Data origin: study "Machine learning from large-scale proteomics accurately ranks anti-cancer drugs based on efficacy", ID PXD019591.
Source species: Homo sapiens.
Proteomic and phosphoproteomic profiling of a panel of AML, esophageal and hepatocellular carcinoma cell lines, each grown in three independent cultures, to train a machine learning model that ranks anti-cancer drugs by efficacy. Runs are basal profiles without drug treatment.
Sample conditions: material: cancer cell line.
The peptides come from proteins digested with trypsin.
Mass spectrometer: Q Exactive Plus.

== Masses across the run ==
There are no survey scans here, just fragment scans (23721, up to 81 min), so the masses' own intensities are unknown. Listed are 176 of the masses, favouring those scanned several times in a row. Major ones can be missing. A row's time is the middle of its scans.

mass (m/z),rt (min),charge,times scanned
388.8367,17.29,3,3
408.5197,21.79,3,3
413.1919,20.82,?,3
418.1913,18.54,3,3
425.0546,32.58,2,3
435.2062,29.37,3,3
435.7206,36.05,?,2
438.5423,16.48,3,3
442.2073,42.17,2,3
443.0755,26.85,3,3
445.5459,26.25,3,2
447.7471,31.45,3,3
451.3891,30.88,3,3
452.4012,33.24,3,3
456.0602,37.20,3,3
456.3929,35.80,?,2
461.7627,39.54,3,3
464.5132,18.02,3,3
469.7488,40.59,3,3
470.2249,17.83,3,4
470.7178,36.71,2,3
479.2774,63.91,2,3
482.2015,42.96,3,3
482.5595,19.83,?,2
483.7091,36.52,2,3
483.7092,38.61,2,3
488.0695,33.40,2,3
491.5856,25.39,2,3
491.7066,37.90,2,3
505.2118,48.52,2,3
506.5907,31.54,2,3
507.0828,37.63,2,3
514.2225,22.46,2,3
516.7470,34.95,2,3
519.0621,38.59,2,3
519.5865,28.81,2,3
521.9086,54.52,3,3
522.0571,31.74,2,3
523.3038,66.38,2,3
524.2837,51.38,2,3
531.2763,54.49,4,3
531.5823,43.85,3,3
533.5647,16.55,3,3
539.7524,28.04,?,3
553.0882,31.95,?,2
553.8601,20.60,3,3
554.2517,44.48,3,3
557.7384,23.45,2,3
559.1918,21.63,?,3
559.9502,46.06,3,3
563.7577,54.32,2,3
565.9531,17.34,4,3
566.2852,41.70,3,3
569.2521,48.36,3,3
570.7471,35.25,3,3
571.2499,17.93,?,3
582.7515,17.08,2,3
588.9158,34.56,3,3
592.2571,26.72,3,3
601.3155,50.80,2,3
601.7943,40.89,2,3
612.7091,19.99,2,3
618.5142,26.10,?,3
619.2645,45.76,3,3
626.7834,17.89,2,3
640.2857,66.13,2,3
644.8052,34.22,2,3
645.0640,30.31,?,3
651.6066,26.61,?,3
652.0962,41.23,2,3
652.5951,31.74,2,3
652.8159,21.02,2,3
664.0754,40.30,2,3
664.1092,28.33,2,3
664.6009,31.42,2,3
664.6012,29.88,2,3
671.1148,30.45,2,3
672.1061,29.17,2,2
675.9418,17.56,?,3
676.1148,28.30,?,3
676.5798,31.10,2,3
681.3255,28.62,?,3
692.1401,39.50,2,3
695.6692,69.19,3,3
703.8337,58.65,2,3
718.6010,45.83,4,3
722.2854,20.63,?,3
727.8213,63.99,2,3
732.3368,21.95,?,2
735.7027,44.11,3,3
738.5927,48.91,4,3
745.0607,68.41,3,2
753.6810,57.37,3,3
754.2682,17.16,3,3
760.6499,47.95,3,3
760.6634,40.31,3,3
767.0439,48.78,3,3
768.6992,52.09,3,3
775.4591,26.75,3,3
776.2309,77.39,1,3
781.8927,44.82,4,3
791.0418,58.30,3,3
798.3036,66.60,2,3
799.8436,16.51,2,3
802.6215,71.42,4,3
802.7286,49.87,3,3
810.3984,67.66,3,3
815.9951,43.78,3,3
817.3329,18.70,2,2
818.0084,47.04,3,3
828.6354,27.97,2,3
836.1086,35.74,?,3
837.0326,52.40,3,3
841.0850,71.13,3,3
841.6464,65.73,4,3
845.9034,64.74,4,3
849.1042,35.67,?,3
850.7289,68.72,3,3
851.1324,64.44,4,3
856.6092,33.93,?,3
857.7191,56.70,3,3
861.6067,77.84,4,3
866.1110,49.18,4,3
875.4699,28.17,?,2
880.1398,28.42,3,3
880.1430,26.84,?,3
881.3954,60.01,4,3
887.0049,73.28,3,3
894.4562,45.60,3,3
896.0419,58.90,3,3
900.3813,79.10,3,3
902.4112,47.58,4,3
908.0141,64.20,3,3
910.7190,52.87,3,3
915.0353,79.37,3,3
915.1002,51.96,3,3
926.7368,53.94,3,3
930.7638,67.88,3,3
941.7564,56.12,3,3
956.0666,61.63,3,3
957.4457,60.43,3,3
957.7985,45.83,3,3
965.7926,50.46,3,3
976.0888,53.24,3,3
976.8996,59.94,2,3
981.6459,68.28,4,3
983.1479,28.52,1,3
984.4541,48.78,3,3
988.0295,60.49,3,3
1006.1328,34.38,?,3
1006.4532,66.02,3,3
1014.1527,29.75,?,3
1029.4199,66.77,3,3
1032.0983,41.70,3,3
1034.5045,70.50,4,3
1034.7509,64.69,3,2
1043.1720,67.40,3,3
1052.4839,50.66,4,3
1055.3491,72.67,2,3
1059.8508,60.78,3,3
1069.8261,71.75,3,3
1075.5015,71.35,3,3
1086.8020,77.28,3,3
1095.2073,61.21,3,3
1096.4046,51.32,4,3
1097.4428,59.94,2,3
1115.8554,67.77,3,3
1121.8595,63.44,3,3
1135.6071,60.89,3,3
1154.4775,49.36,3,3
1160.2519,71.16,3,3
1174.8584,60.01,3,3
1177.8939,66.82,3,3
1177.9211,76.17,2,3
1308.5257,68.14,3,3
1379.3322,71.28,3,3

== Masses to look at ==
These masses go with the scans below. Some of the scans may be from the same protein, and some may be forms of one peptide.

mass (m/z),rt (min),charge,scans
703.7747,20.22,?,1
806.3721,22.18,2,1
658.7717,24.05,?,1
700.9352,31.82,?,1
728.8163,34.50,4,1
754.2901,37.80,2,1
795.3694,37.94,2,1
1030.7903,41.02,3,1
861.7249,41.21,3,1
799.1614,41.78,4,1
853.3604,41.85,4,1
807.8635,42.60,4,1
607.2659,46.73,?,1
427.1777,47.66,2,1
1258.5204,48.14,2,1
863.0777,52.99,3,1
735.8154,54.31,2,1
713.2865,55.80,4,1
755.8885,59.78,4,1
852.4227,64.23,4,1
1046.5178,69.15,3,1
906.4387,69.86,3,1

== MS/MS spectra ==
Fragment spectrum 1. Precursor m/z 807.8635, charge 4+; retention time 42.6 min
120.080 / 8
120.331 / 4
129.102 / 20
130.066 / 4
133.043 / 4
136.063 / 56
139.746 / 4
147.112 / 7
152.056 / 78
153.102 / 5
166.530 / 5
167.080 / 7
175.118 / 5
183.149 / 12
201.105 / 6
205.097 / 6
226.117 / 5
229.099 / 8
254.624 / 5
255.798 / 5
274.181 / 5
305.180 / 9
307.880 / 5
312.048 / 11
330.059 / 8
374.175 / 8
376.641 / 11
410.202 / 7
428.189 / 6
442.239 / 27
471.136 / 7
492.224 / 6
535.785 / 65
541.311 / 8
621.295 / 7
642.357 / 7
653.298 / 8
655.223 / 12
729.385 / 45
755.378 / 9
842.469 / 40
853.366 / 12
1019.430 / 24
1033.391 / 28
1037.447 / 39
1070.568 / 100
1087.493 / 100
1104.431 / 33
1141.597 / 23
Hits:
1. S[+79.9663]PHSPSPIATPPSQSSSC[+57.0215]SDAPMLSTVHSAK (40%)
2. SPHS[+79.9663]PSPIATPPSQSSSC[+57.0215]SDAPMLSTVHSAK (35%)
3. SPHSPS[+79.9663]PIATPPSQSSSC[+57.0215]SDAPMLSTVHSAK (10%)
From: Bcl-2-associated transcription factor 1 (BCLAF1, Q9NYF8)
Assignments for the first candidate:
  129.102 y_1-H2O
  133.043 immonium C(cam)
  147.112 y_1
  167.080 b_2-H3PO4
  201.105 int PM-CO
  229.099 int PM
  305.180 y_3
  376.641 b_7-H2O²⁺
  410.202 int PPSQ
  442.239 y_4
  471.136 b_4-H2O
  535.785 y_10²⁺
  541.311 y_5
  642.357 y_6
  655.223 b_6-H2O
  729.385 y_7
  842.469 y_8
  1037.447 b_10-H2O
  1070.568 y_10
  1087.493 y_21²⁺
  1141.597 y_11

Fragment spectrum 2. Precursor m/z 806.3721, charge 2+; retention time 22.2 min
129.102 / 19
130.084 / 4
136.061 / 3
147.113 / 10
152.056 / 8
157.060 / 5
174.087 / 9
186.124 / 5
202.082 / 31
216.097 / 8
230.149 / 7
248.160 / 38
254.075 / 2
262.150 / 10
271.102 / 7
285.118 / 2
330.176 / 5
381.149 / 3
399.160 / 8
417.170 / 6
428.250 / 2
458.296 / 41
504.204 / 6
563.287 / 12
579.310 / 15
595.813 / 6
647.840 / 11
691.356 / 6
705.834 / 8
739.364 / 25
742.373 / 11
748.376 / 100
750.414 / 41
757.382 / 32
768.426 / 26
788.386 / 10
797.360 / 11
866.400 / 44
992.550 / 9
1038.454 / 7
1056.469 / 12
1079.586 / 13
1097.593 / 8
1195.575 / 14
Hits:
1. NSSQSGGKPGSS[+79.9663]PITK (80%)
2. NSSQSGGKPGS[+79.9663]SPITK (10%)
From: Mediator of RNA polymerase II transcription subunit 1 (MED1, Q15648)
Assignments for the first candidate:
  129.102 y_1-H2O
  130.084 y_1-NH3
  147.113 y_1
  174.087 a_2
  186.124 int GK
  202.082 b_2
  216.097 int SQ
  230.149 y_2-H2O
  248.160 y_2
  271.102 b_3-H2O
  330.176 int SGGK
  399.160 b_4-H2O
  417.170 b_4
  458.296 y_4
  504.204 b_5
  705.834 y_14²⁺
  757.382 p-H3PO4²⁺
  768.426 y_8-H3PO4
  797.360 p-H2O²⁺
  866.400 y_8
  1056.469 b_12-H3PO4
  1097.593 y_12-H3PO4
  1195.575 y_12

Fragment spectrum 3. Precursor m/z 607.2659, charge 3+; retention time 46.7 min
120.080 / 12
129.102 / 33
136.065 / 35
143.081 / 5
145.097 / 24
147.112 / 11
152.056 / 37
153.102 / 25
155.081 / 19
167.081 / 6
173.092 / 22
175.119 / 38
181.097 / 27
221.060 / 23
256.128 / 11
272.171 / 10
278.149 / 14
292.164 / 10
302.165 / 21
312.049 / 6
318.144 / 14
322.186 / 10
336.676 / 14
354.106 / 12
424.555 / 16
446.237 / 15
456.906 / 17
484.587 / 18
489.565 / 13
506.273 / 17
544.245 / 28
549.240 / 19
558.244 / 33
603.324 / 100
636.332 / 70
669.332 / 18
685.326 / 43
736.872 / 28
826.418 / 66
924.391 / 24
Hits:
1. TAT[+79.9663]PPGYKPGS[+79.9663]PPSFR (85%)
2. T[+79.9663]ATPPGYKPGS[+79.9663]PPSFR (15%)
From: Atrophin-1 (ATN1, P54259)
Assignments for the first candidate:
  120.080 immonium F
  145.097 a_2
  155.081 b_2-H2O
  173.092 b_2
  175.119 y_1
  256.128 b_3-H3PO4
  292.164 int YK
  302.165 y_5²⁺
  318.144 int PGY
  322.186 y_2
  336.676 y_6-H3PO4²⁺
  354.106 b_3
  446.237 int PGYK
  489.565 y_13³⁺
  506.273 y_4
  603.324 y_5
  636.332 y_12-H3PO4²⁺
  826.418 y_8-H3PO4
  924.391 y_8

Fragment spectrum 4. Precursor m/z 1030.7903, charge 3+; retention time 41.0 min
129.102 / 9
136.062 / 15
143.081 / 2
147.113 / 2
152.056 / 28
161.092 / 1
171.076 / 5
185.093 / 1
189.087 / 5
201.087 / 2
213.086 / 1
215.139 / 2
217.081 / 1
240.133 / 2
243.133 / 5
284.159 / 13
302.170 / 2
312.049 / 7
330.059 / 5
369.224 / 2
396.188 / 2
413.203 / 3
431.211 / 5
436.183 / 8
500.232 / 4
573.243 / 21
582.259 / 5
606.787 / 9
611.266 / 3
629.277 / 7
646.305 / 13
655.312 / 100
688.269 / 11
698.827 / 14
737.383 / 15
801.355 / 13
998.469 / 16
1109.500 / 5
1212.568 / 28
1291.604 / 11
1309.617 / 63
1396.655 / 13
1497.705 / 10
Hits:
1. STLESEKPGS[+79.9663]PEAAETSPPSNIIDHC[+57.0215]EK (95%)
From: Remodeling and spacing factor 1 (RSF1, Q96T23)
Assignments:
  129.102 y_1-H2O
  143.081 int AA
  147.113 y_1
  161.092 a_2
  171.076 b_2-H2O
  185.093 int SP
  189.087 b_2
  201.087 int EA
  215.139 int TL
  217.081 int ES
  243.133 int LE
  284.159 b_3-H2O
  302.170 b_3
  396.188 int PPSN
  413.203 b_4-H2O
  431.211 b_4
  436.183 y_3
  500.232 b_5-H2O
  573.243 y_4
  606.787 y_10²⁺
  629.277 b_6-H2O
  646.305 y_11-H2O²⁺
  655.312 y_11²⁺
  688.269 y_5
  698.827 y_12²⁺
  801.355 y_6
  998.469 b_10-H3PO4
  1109.500 y_21-H3PO4²⁺
  1212.568 y_10
  1291.604 y_11-H2O
  1309.617 y_11
  1396.655 y_12
  1497.705 y_13

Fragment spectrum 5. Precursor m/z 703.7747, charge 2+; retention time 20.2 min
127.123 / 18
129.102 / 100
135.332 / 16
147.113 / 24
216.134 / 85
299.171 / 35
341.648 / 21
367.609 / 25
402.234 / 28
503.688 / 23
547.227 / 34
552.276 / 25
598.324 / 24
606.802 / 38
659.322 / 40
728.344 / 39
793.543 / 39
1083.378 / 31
Hits:
1. SKT[+79.9663]PSS[+79.9663]PC[+57.0215]PASK (85%)
2. SKT[+79.9663]PS[+79.9663]SPC[+57.0215]PASK (10%)
From: Inner centromere protein (INCENP, Q9NQS7)
Assignments for the first candidate:
  129.102 y_1-H2O
  147.113 y_1
  216.134 b_2
  299.171 b_3-H3PO4
  402.234 y_4
  547.227 y_10-H3PO4²⁺
  659.322 y_6
  728.344 y_7-H3PO4

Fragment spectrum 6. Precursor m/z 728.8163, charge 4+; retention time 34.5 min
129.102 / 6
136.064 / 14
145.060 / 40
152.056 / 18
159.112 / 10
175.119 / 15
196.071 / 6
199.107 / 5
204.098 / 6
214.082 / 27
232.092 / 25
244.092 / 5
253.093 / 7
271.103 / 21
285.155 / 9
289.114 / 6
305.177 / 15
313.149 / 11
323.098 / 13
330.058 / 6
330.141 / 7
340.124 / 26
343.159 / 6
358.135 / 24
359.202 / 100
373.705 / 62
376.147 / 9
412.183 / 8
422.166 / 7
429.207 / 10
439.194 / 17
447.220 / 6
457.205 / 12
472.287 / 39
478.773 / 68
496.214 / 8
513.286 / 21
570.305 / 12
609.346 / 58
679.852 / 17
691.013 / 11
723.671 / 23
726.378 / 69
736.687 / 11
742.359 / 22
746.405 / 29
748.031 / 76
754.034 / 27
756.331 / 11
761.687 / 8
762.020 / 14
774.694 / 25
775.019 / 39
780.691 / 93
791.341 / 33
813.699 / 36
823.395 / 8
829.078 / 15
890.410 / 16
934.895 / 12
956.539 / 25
Hits:
1. SGSGSVGNGSSRYS[+79.9663]PSQNS[+79.9663]PIHHIPSR (65%)
2. SGSGSVGNGSS[+79.9663]RYSPSQNS[+79.9663]PIHHIPSR (15%)
3. SGSGSVGNGS[+79.9663]SRYSPSQNS[+79.9663]PIHHIPSR (15%)
From: Bcl-2-associated transcription factor 1 (BCLAF1, Q9NYF8)
Assignments for the first candidate:
  145.060 b_2
  175.119 y_1
  204.098 a_3
  214.082 b_3-H2O
  232.092 b_3
  271.103 b_4-H2O
  289.114 b_4
  305.177 y_5²⁺
  313.149 int PSQ
  330.141 int SQN
  358.135 b_5-H2O
  359.202 y_3
  373.705 y_6²⁺
  376.147 b_5
  457.205 b_6-H2O
  472.287 y_4
  478.773 y_8²⁺
  513.286 y_9-H3PO4²⁺
  570.305 y_10-H3PO4²⁺
  609.346 y_5
  726.378 y_13-H3PO4²⁺
  746.405 y_6
  756.331 y_19³⁺
  956.539 y_8

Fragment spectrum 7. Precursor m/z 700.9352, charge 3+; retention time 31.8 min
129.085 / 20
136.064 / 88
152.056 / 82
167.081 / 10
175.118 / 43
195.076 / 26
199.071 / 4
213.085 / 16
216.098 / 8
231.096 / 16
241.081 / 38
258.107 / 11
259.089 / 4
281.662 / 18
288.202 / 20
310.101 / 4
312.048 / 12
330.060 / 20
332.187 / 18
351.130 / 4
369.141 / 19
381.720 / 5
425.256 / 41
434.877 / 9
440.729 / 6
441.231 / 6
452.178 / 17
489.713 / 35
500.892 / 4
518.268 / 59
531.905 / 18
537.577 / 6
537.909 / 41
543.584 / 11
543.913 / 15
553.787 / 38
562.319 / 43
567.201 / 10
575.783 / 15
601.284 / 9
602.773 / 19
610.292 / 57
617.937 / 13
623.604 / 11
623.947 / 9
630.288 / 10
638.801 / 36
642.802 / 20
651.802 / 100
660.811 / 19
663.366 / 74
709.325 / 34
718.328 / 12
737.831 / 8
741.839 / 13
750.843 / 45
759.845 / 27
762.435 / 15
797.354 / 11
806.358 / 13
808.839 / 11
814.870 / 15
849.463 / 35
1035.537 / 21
Hits:
1. EEQT[+79.9663]DTS[+79.9663]DGESVTHHIR (95%)
From: Guanine nucleotide-binding protein-like 1 (GNL1, P36915)
Assignments:
  175.118 y_1
  231.096 a_2
  241.081 b_2-H2O
  259.089 b_2
  281.662 y_4²⁺
  288.202 y_2
  332.187 y_5²⁺
  369.141 b_3-H2O
  381.720 y_6²⁺
  425.256 y_3
  518.268 y_9²⁺
  562.319 y_4
  575.783 y_10²⁺
  610.292 y_11-H3PO4²⁺
  660.811 y_12-H3PO4²⁺
  663.366 y_5
  718.328 y_13-H3PO4²⁺
  762.435 y_6
  808.839 y_14-H3PO4²⁺
  849.463 y_7
  1035.537 y_9

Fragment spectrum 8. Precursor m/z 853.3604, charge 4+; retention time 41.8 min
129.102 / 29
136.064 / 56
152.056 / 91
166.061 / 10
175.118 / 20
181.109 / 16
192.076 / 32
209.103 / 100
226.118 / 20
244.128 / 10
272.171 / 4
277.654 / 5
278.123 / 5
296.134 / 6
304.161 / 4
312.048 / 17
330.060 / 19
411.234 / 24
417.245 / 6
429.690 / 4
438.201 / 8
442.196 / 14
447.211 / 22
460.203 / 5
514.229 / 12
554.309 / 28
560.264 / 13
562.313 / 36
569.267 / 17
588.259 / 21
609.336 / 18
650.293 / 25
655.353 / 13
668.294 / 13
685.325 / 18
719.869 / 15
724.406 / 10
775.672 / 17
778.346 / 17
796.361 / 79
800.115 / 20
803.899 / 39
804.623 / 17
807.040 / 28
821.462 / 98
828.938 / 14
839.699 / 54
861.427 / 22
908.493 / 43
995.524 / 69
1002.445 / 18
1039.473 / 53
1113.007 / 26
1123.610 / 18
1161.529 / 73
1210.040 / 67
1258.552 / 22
Hits:
1. AHSEKDQPPFGDS[+79.9663]DDS[+79.9663]VEADKSSPGIHLER (99%)
From: Mediator of DNA damage checkpoint protein 1 (MDC1, Q14676)
Assignments:
  175.118 y_1
  181.109 a_2
  209.103 b_2
  226.118 int QP
  244.128 int KD
  277.654 y_4²⁺
  278.123 b_3-H2O
  296.134 b_3
  304.161 y_2
  411.234 y_7²⁺
  417.245 y_3
  438.201 b_8-H2O²⁺
  447.211 b_8²⁺
  460.203 int SEKD
  514.229 int PPFGD
  554.309 y_4
  560.264 b_10-H2O²⁺
  562.313 y_10²⁺
  569.267 b_10²⁺
  650.293 b_6-H2O
  655.353 y_12²⁺
  668.294 b_6
  719.869 y_13²⁺
  724.406 y_6
  778.346 b_7-H2O
  796.361 b_7
  803.899 y_15-H3PO4²⁺
  821.462 y_7
  861.427 y_16-H3PO4²⁺
  908.493 y_8
  995.524 y_9
  1002.445 y_18-H3PO4²⁺
  1123.610 y_10

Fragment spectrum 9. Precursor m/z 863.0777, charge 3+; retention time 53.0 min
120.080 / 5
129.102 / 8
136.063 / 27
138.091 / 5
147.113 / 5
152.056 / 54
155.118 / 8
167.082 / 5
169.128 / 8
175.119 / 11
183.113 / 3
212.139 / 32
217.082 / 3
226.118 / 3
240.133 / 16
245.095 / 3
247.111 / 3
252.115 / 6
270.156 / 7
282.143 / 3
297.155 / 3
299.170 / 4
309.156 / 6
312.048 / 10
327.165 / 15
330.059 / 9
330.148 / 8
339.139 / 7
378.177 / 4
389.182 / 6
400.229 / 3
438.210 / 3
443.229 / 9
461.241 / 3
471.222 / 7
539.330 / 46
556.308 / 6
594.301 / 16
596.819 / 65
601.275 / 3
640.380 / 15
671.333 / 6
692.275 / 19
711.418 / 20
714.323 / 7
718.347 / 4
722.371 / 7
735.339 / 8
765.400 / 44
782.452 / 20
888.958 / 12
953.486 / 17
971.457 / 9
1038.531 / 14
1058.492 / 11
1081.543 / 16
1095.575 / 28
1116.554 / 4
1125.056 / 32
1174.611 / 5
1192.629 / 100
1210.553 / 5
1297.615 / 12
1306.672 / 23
Hits:
1. GSIS[+79.9663]SGLEFVSHNPPSEAATPPVAR (60%)
2. GSISS[+79.9663]GLEFVSHNPPSEAATPPVAR (30%)
3. GS[+79.9663]ISSGLEFVSHNPPSEAATPPVAR (5%)
From: Ataxin-2 (ATXN2, Q99700)
Assignments for the first candidate:
  120.080 immonium F
  175.119 y_1
  217.082 int SE
  240.133 b_3-H2O
  282.143 int PPS
  309.156 int NPP
  327.165 b_4-H3PO4
  339.139 int SHN
  438.210 int VSHN
  471.222 b_6-H3PO4
  539.330 y_5
  596.819 y_12²⁺
  640.380 y_6
  711.418 y_7
  722.371 y_14²⁺
  782.452 y_8
  888.958 y_17²⁺
  953.486 y_18²⁺
  1038.531 y_20²⁺
  1095.575 y_11
  1116.554 y_22-H3PO4²⁺
  1174.611 y_12-H2O
  1192.629 y_12
  1297.615 b_13-H3PO4
  1306.672 y_13

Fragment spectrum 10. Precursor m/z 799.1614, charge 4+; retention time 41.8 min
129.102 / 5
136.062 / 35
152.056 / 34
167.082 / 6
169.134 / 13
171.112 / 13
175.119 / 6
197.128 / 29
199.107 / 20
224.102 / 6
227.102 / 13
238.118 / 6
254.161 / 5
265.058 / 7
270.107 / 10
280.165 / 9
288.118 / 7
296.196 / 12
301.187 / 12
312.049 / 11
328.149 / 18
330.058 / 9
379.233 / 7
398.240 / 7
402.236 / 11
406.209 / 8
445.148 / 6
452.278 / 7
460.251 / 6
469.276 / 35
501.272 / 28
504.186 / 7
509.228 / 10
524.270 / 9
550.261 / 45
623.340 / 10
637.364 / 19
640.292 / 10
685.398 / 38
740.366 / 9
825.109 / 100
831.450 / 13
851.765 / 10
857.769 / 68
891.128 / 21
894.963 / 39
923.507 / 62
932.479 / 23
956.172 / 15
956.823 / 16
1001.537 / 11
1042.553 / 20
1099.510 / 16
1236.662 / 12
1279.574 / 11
Hits:
1. TPEPVVPT[+79.9663]APELRPSTSTDRPVTPKPTSR (30%)
2. TPEPVVPTAPELRPS[+79.9663]TSTDRPVTPKPTSR (20%)
3. TPEPVVPTAPELRPSTSTDRPVT[+79.9663]PKPTSR (15%)
4. TPEPVVPTAPELRPSTS[+79.9663]TDRPVTPKPTSR (10%)
From: Mediator of DNA damage checkpoint protein 1 (MDC1, Q14676), if the peptide is right
Assignments for the first candidate:
  171.112 a_2
  175.119 y_1
  199.107 b_2
  296.196 int PVV
  328.149 b_3
  460.251 y_4
  524.270 b_5
  623.340 b_6
  685.398 y_6
  857.769 y_23³⁺
  956.172 y_26³⁺
  1236.662 y_11-NH3

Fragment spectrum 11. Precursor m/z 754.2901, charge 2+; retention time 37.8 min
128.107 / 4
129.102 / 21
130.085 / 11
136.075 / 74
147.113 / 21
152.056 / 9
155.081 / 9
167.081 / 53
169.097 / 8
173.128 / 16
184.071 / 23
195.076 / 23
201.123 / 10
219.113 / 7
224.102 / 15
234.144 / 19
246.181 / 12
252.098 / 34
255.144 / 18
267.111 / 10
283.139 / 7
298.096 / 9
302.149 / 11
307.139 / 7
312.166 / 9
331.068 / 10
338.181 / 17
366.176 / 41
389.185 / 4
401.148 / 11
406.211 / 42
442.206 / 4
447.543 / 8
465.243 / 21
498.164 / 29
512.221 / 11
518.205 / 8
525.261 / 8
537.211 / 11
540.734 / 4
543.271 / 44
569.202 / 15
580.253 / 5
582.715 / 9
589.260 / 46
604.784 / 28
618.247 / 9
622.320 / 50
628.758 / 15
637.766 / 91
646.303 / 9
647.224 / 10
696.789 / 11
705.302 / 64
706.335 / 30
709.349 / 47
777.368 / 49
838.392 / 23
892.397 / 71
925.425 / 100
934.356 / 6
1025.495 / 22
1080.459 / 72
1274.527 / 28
Hits:
1. YS[+79.9663]PGMDAYHC[+57.0215]VK (98%)
From: Zinc finger protein Gfi-1b (GFI1B, Q5VTD9)
Assignments:
  129.102 y_1-H2O
  130.085 y_1-NH3
  136.075 immonium Y
  147.113 y_1
  246.181 y_2
  331.068 b_2
  389.185 y_6²⁺
  401.148 int PGMD
  406.211 y_3
  512.221 y_8²⁺
  518.205 b_5-H3PO4
  525.261 y_4-H2O
  540.734 y_9²⁺
  543.271 y_4
  580.253 y_10-H2O²⁺
  582.715 b_10-H3PO4²⁺
  589.260 y_10²⁺
  705.302 p-H3PO4²⁺
  706.335 y_5
  777.368 y_6
  892.397 y_7
  1080.459 y_9

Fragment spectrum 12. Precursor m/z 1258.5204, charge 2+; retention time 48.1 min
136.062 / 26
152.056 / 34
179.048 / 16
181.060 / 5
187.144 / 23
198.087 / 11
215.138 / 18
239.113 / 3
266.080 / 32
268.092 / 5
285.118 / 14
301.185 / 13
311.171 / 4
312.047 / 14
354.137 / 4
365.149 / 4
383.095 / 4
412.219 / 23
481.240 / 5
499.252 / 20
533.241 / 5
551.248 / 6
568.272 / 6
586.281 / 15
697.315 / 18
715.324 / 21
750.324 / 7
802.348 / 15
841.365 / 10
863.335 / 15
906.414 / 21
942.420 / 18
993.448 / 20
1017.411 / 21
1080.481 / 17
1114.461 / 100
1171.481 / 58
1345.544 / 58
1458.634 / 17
Hits:
1. TLS[+79.9663]QSSESGTLSSGPPGHTMEVSC[+57.0215] (35%)
2. TLSQS[+79.9663]SESGTLSSGPPGHTMEVSC[+57.0215] (30%)
3. TLSQSS[+79.9663]ESGTLSSGPPGHTMEVSC[+57.0215] (20%)
4. TLSQSSES[+79.9663]GTLSSGPPGHTMEVSC[+57.0215] (10%)
From: Protein NDRG2 (NDRG2, Q9UN36)
Assignments for the first candidate:
  179.048 y_1
  187.144 a_2
  215.138 b_2
  239.113 int HT
  266.080 y_2
  354.137 a_3
  365.149 y_3
  383.095 int S[+79.9663]QS
  412.219 b_4-H3PO4
  499.252 b_5-H3PO4
  586.281 b_6-H3PO4
  715.324 b_7-H3PO4
  802.348 b_8-H3PO4
  863.335 y_7
  1017.411 y_9
  1114.461 y_10
  1171.481 b_11
  1345.544 b_13
  1458.634 y_14

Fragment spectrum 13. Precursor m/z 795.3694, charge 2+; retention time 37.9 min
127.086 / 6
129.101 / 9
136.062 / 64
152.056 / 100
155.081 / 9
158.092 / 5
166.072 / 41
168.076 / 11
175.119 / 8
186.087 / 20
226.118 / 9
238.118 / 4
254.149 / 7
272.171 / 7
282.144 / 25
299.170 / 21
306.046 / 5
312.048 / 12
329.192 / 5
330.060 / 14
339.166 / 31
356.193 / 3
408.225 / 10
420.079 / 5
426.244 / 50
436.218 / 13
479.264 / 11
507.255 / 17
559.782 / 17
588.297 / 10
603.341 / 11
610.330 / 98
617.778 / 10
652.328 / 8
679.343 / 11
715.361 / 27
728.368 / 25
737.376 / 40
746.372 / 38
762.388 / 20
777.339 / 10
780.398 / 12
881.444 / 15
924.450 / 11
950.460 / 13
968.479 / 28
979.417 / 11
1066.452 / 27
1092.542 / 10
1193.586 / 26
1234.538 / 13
Hits:
1. QGLGPASTTS[+79.9663]PSPGPR (98%)
From: Rho GTPase-activating protein 4 (ARHGAP4, P98171)
Assignments:
  127.086 int GP-CO
  155.081 int GP
  158.092 a_2
  168.076 b_2-H2O
  175.119 y_1
  186.087 b_2
  226.118 int GPA
  272.171 y_2
  282.144 b_3-NH3
  299.170 b_3
  329.192 y_3
  339.166 b_4-NH3
  356.193 b_4
  426.244 y_4
  436.218 b_5-NH3
  507.255 b_6-NH3
  610.330 y_6
  617.778 y_12²⁺
  679.343 y_7-H3PO4
  746.372 p-H3PO4²⁺
  777.339 y_7
  780.398 y_8-H3PO4
  881.444 y_9-H3PO4
  968.479 y_10-H3PO4
  979.417 y_9
  1066.452 y_10
  1193.586 y_13-H3PO4
  1234.538 y_12

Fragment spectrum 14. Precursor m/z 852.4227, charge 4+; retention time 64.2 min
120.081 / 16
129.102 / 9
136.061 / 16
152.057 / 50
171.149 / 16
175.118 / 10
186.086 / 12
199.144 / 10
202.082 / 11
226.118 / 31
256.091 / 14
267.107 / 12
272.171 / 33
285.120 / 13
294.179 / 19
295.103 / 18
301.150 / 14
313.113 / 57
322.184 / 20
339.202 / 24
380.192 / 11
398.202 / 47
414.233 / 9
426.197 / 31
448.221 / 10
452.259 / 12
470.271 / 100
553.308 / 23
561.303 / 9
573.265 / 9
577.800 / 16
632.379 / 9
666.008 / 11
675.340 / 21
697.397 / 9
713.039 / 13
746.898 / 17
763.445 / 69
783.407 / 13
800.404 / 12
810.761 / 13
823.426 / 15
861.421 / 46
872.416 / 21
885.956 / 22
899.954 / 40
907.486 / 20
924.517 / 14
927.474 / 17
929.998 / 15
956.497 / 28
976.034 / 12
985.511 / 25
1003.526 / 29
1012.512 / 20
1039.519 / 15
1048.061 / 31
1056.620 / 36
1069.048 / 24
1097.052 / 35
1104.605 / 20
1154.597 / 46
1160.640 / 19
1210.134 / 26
Hits:
1. QGSGLFSNVLISGHGPGAHPQLPLT[+79.9663]PLT[+79.9663]PTPR (90%)
From: Transcriptional-regulating factor 1 (TRERF1, Q96PN7)
Assignments:
  120.081 immonium F
  175.118 y_1
  186.086 b_2
  202.082 int SN
  226.118 int PQ
  256.091 b_3-NH3
  267.107 int LT[+79.9663]-CO
  272.171 y_2
  295.103 int LT[+79.9663]
  301.150 int SNV
  313.113 b_4-NH3
  339.202 int PQL
  414.233 int SNVL
  426.197 b_5-NH3
  448.221 int FSNV
  452.259 y_4-H2O
  470.271 y_4
  553.308 y_5-H3PO4
  573.265 b_6-NH3
  577.800 y_10-H3PO4²⁺
  746.898 y_13-H3PO4²⁺
  763.445 y_7-H3PO4
  861.421 y_7
  872.416 b_9-H2O
  899.954 b_19-H2O²⁺
  956.497 y_18-H3PO4²⁺
  985.511 b_10-H2O
  1003.526 b_10
  1012.512 b_21-H2O²⁺
  1069.048 b_22-H2O²⁺
  1097.052 y_21-H3PO4²⁺
  1154.597 y_10-H3PO4
  1210.134 y_23-H3PO4²⁺

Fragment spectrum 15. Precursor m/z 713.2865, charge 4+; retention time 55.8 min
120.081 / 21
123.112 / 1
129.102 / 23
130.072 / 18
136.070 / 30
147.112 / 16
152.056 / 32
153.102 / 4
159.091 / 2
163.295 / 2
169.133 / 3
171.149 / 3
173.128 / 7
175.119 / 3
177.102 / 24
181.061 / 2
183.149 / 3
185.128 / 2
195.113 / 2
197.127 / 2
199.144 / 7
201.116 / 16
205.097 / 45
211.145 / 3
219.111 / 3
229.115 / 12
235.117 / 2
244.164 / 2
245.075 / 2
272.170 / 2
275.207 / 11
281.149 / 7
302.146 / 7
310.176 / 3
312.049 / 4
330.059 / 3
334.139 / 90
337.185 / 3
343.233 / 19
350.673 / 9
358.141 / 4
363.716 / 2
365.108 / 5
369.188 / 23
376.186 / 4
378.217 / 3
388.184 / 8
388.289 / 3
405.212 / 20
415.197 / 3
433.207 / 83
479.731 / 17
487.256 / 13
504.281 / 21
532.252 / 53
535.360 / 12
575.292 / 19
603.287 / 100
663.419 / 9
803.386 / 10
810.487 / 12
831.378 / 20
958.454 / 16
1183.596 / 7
Hits:
1. RPDYAPMES[+79.9663]S[+79.9663]DEEDEEFQFIKK (99%)
From: Microfibrillar-associated protein 1 (MFAP1, P55081)
Assignments:
  120.081 immonium F
  129.102 y_1-H2O
  147.112 y_1
  275.207 y_2
  302.146 b_5²⁺
  350.673 b_6²⁺
  358.141 int PME
  369.188 b_3
  388.289 y_3
  532.252 b_4
  535.360 y_4
  575.292 a_5
  603.287 b_5
  663.419 y_5
  803.386 a_7
  810.487 y_6
  831.378 b_7
  1183.596 y_9

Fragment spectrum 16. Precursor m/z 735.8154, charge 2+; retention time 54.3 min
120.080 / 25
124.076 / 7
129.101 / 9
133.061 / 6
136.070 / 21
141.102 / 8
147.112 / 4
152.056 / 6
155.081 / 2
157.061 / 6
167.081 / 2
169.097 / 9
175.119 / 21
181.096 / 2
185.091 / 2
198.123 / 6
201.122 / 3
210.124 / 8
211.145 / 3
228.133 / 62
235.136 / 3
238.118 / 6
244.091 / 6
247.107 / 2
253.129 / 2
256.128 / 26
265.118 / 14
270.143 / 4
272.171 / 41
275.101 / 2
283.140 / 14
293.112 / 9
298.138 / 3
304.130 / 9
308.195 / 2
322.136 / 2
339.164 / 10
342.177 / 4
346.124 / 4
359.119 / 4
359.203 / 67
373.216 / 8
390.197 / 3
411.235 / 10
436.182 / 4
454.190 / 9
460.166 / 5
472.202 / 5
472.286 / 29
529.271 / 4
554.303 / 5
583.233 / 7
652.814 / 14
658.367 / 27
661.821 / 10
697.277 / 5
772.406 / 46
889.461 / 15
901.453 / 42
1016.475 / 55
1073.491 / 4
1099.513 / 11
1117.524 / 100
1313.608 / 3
Hits:
1. SS[+79.9663]VTDENWLSPR (65%)
2. S[+79.9663]SVTDENWLSPR (35%)
From: Nuclear factor of activated T-cells, cytoplasmic 3 (NFATC3, Q12968)
Assignments for the first candidate:
  157.061 b_2-H3PO4
  167.081 int SP-H2O
  175.119 y_1
  185.091 int SP
  201.122 int VT
  244.091 int EN
  256.128 b_3-H3PO4
  272.171 y_2
  342.177 y_3-NH3
  346.124 int TDE
  359.119 int DEN
  359.203 y_3
  460.166 int TDEN
  472.202 b_5-H3PO4
  472.286 y_4
  658.367 y_5
  772.406 y_6
  901.453 y_7
  1016.475 y_8
  1099.513 y_9-H2O
  1117.524 y_9

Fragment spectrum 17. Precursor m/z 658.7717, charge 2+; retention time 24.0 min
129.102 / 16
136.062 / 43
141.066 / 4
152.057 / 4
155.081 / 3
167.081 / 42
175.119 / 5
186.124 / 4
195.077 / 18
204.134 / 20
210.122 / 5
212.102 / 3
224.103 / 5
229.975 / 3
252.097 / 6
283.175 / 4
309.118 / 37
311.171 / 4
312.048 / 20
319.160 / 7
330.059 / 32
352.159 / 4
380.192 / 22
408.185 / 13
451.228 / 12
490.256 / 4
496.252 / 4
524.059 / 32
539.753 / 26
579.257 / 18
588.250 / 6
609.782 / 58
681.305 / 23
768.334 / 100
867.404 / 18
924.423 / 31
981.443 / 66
Hits:
1. AS[+79.9663]PGGVSTSSSDGK (99%)
From: Atrophin-1 (ATN1, P54259)
Assignments:
  129.102 y_1-H2O
  141.066 b_2-H3PO4
  155.081 int PG
  186.124 y_2-H2O
  204.134 y_2
  212.102 int PGG
  311.171 int PGGV
  319.160 y_3
  352.159 b_5-H3PO4
  451.228 b_6-H3PO4
  539.753 y_12²⁺
  609.782 p-H3PO4²⁺
  681.305 y_7
  768.334 y_8
  867.404 y_9
  924.423 y_10
  981.443 y_11

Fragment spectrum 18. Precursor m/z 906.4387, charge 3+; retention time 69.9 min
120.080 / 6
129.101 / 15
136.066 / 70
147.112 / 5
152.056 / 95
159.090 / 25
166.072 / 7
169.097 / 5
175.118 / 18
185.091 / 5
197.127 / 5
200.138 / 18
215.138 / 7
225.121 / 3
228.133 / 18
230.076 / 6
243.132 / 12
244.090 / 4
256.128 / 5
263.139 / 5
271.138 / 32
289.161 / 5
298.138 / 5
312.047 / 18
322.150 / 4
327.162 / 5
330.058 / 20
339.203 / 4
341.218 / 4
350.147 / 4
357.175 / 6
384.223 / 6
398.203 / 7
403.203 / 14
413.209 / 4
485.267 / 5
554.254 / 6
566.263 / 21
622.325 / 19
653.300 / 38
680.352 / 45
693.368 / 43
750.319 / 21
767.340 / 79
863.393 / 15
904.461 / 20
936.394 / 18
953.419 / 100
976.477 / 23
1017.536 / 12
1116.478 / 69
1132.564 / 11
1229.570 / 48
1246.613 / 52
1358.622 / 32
Hits:
1. [+43.0058]-NIITHAPNLDNIELYWNSYNNR (75%)
From: Protein NDRG2 (NDRG2, Q9UN36), if the peptide is right
Assignments:
  159.090 immonium W
  169.097 int AP
  175.118 y_1
  197.127 int IT-H2O
  200.138 int NL-CO
  215.138 int IT
  225.121 int IE-H2O
  228.133 int NL
  230.076 int DN
  243.132 int IE
  271.138 b_2
  289.161 y_2
  350.147 int YW
  357.175 int NIE
  384.223 b_3
  403.203 y_3
  485.267 b_4
  554.254 int PNLDN
  566.263 y_4
  622.325 b_5
  653.300 y_5
  680.352 b_12²⁺
  693.368 b_6
  750.319 y_6-NH3
  767.340 y_6
  904.461 b_8
  936.394 y_7-NH3
  953.419 y_7
  1017.536 b_9
  1116.478 y_8
  1132.564 b_10
  1229.570 y_9
  1246.613 b_11
  1358.622 y_10

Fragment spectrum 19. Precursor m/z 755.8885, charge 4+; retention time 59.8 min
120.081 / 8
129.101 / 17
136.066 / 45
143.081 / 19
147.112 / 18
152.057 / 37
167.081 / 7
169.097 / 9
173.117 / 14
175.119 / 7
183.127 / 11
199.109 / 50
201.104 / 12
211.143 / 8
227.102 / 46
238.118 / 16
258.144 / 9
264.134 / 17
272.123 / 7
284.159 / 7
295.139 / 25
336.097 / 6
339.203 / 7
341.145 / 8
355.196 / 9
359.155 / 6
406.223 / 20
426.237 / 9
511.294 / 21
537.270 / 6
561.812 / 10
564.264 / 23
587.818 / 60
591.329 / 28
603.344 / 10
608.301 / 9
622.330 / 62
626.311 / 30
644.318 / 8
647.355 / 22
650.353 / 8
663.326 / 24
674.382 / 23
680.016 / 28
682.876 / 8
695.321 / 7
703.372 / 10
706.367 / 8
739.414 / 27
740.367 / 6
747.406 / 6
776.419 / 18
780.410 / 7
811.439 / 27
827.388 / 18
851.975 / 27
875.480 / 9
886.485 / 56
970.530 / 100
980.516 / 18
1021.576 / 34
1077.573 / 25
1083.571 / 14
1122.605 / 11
Hits:
1. AAESLTAIPEPAS[+79.9663]PQLLETPIHASQIQK (99%)
From: Mediator of DNA damage checkpoint protein 1 (MDC1, Q14676)
Assignments:
  129.101 y_1-H2O
  143.081 b_2
  147.112 y_1
  169.097 int PA
  199.109 int TP
  211.143 int IP
  227.102 int PE
  258.144 y_2-NH3
  272.123 b_3
  336.097 int PAS[+79.9663]
  339.203 int PQL
  341.145 b_4-H2O
  359.155 b_4
  406.223 y_7²⁺
  511.294 y_9²⁺
  561.812 y_10²⁺
  603.344 y_5
  626.311 b_7-H2O
  644.318 b_7
  674.382 y_6
  680.016 y_18³⁺
  682.876 y_12²⁺
  739.414 y_13²⁺
  811.439 y_7
  851.975 y_15²⁺
  886.485 y_16-H3PO4²⁺
  970.530 y_18-H3PO4²⁺
  1021.576 y_9
  1083.571 y_20-H3PO4²⁺

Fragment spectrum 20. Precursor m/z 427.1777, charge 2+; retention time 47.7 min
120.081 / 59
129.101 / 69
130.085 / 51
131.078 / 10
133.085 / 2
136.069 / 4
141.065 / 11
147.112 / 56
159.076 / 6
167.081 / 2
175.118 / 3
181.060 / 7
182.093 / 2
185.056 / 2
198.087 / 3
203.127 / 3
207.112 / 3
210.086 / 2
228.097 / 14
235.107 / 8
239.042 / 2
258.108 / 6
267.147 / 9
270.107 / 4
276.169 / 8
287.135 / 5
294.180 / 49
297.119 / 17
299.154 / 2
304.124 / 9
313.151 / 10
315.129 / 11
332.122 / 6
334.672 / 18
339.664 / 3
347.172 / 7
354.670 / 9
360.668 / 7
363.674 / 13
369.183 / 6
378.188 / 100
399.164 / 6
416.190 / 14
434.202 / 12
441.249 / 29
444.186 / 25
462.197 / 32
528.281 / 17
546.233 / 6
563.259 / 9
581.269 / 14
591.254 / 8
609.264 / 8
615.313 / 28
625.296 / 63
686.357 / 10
Hits:
1. S[+79.9663]ASSFFK (98%)
From: 40S small subunit processome assembly factor 1 (FSAF1, Q8NDD1)
Assignments:
  120.081 immonium F
  129.101 y_1-H2O
  130.085 y_1-NH3
  141.065 b_2-H3PO4
  147.112 y_1
  159.076 int AS
  207.112 int SF-CO
  228.097 b_3-H3PO4
  235.107 int SF
  239.042 b_2
  276.169 y_2-H2O
  294.180 y_2
  299.154 y_5-H2O²⁺
  315.129 b_4-H3PO4
  334.672 y_6-H2O²⁺
  378.188 p-H3PO4²⁺
  441.249 y_3
  462.197 b_5-H3PO4
  528.281 y_4
  609.264 b_6-H3PO4
  615.313 y_5

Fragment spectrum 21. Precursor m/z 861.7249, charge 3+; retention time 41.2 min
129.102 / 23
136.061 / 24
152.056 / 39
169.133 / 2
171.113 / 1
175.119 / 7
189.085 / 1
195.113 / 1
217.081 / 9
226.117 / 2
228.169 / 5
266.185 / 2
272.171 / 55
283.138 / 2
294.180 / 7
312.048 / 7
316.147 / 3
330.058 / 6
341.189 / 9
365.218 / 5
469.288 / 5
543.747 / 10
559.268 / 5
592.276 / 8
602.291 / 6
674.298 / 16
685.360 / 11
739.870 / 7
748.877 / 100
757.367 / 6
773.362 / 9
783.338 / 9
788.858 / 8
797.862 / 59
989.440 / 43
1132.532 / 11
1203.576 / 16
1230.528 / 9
Hits:
1. TDVKDDLSDPPVASSC[+57.0215]ISEKS[+79.9663]PR (99%)
From: Spindle and kinetochore-associated protein 3 (SKA3, Q8IX90)
Assignments:
  171.113 int VA
  175.119 y_1
  189.085 a_2
  195.113 int PP
  217.081 b_2
  228.169 int VK
  272.171 y_2
  294.180 int PPV
  316.147 b_3
  341.189 y_3-H3PO4
  365.218 int PPVA
  469.288 y_4-H3PO4
  543.747 b_10²⁺
  559.268 b_5
  592.276 b_11²⁺
  602.291 y_11-H3PO4²⁺
  674.298 b_6
  685.360 y_6-H3PO4
  748.877 y_14-H3PO4²⁺
  783.338 y_6
  788.858 y_14-H2O²⁺
  797.862 y_14²⁺
  989.440 b_9
  1132.532 y_10-H3PO4
  1203.576 y_11-H3PO4

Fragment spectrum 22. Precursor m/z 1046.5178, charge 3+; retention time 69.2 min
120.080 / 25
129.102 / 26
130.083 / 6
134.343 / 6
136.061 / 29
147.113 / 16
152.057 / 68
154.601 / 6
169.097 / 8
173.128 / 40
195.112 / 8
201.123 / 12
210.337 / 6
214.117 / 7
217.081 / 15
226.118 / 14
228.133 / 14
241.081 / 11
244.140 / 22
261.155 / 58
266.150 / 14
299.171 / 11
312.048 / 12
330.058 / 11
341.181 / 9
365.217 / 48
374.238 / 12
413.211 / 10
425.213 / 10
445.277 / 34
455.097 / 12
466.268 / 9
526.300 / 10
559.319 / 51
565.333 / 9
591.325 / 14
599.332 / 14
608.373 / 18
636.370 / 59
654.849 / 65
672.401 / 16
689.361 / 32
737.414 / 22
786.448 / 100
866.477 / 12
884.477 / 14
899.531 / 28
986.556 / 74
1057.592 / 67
Hits:
1. TVPPAVTGITFLSGGQS[+79.9663]EEEASINLNAINK (30%)
2. TVPPAVTGITFLS[+79.9663]GGQSEEEASINLNAINK (20%)
3. TVPPAVTGIT[+79.9663]FLSGGQSEEEASINLNAINK (20%)
4. TVPPAVT[+79.9663]GITFLSGGQSEEEASINLNAINK (15%)
From: Fructose-bisphosphate aldolase A (ALDOA, P04075)
Assignments for the first candidate:
  120.080 immonium F
  129.102 y_1-H2O
  147.113 y_1
  169.097 int PA
  173.128 a_2
  195.112 int PP
  201.123 b_2
  228.133 int IN
  261.155 y_2
  266.150 int PPA
  299.171 int LNA
  365.217 int VPPA
  374.238 y_3
  413.211 int NLNA
  445.277 y_4
  466.268 b_5
  559.319 y_5
  565.333 b_6
  672.401 y_6
  786.448 y_7
  899.531 y_8
  986.556 y_9
  1057.592 y_10

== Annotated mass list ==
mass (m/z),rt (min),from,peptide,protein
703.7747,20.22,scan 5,SKT[+79.9663]PSS[+79.9663]PC[+57.0215]PASK (site uncertain),INCENP
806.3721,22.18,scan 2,NSSQSGGKPGSS[+79.9663]PITK (site uncertain),MED1
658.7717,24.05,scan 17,AS[+79.9663]PGGVSTSSSDGK,ATN1
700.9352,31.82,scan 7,EEQT[+79.9663]DTS[+79.9663]DGESVTHHIR,GNL1
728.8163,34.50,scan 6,SGSGSVGNGSSRYS[+79.9663]PSQNS[+79.9663]PIHHIPSR (site uncertain),BCLAF1
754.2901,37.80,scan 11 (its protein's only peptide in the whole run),YS[+79.9663]PGMDAYHC[+57.0215]VK,GFI1B (rests on one peptide)
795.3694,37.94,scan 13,QGLGPASTTS[+79.9663]PSPGPR,ARHGAP4
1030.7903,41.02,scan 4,STLESEKPGS[+79.9663]PEAAETSPPSNIIDHC[+57.0215]EK,RSF1
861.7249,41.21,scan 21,TDVKDDLSDPPVASSC[+57.0215]ISEKS[+79.9663]PR,SKA3
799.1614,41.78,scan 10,TPEPVVPT[+79.9663]APELRPSTSTDRPVTPKPTSR (only a guess),"MDC1, if the peptide is right"
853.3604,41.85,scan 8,AHSEKDQPPFGDS[+79.9663]DDS[+79.9663]VEADKSSPGIHLER,MDC1
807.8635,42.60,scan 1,S[+79.9663]PHSPSPIATPPSQSSSC[+57.0215]SDAPMLSTVHSAK (site uncertain),BCLAF1
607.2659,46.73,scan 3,TAT[+79.9663]PPGYKPGS[+79.9663]PPSFR (site uncertain),ATN1
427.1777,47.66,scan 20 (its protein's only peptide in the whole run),S[+79.9663]ASSFFK,FSAF1 (rests on one peptide)
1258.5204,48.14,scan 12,TLS[+79.9663]QSSESGTLSSGPPGHTMEVSC[+57.0215] (site uncertain),NDRG2
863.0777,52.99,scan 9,GSIS[+79.9663]SGLEFVSHNPPSEAATPPVAR (site uncertain),ATXN2
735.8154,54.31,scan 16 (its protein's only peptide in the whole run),SS[+79.9663]VTDENWLSPR (site uncertain),NFATC3 (rests on one peptide)
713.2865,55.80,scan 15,RPDYAPMES[+79.9663]S[+79.9663]DEEDEEFQFIKK,MFAP1
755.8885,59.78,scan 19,AAESLTAIPEPAS[+79.9663]PQLLETPIHASQIQK,MDC1
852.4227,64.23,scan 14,QGSGLFSNVLISGHGPGAHPQLPLT[+79.9663]PLT[+79.9663]PTPR,TRERF1
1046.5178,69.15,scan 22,TVPPAVTGITFLSGGQS[+79.9663]EEEASINLNAINK (site uncertain),ALDOA
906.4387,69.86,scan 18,[+43.0058]-NIITHAPNLDNIELYWNSYNNR (uncertain),"NDRG2, if the peptide is right"

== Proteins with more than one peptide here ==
- Scans 1 and 6: 2 peptides of Bcl-2-associated transcription factor 1 (BCLAF1, Q9NYF8). These scans cover residues 225-255 and 272-298 of its 920 residues.
- Scans 3 and 17: 2 peptides of Atrophin-1 (ATN1, P54259). These scans cover residues 33-46 and 651-666 of its 1190 residues.
- Scans 8 and 19: 2 peptides of Mediator of DNA damage checkpoint protein 1 (MDC1, Q14676). These scans cover residues 483-512 and 1763-1790 of its 2089 residues. Scan 10 may belong here too.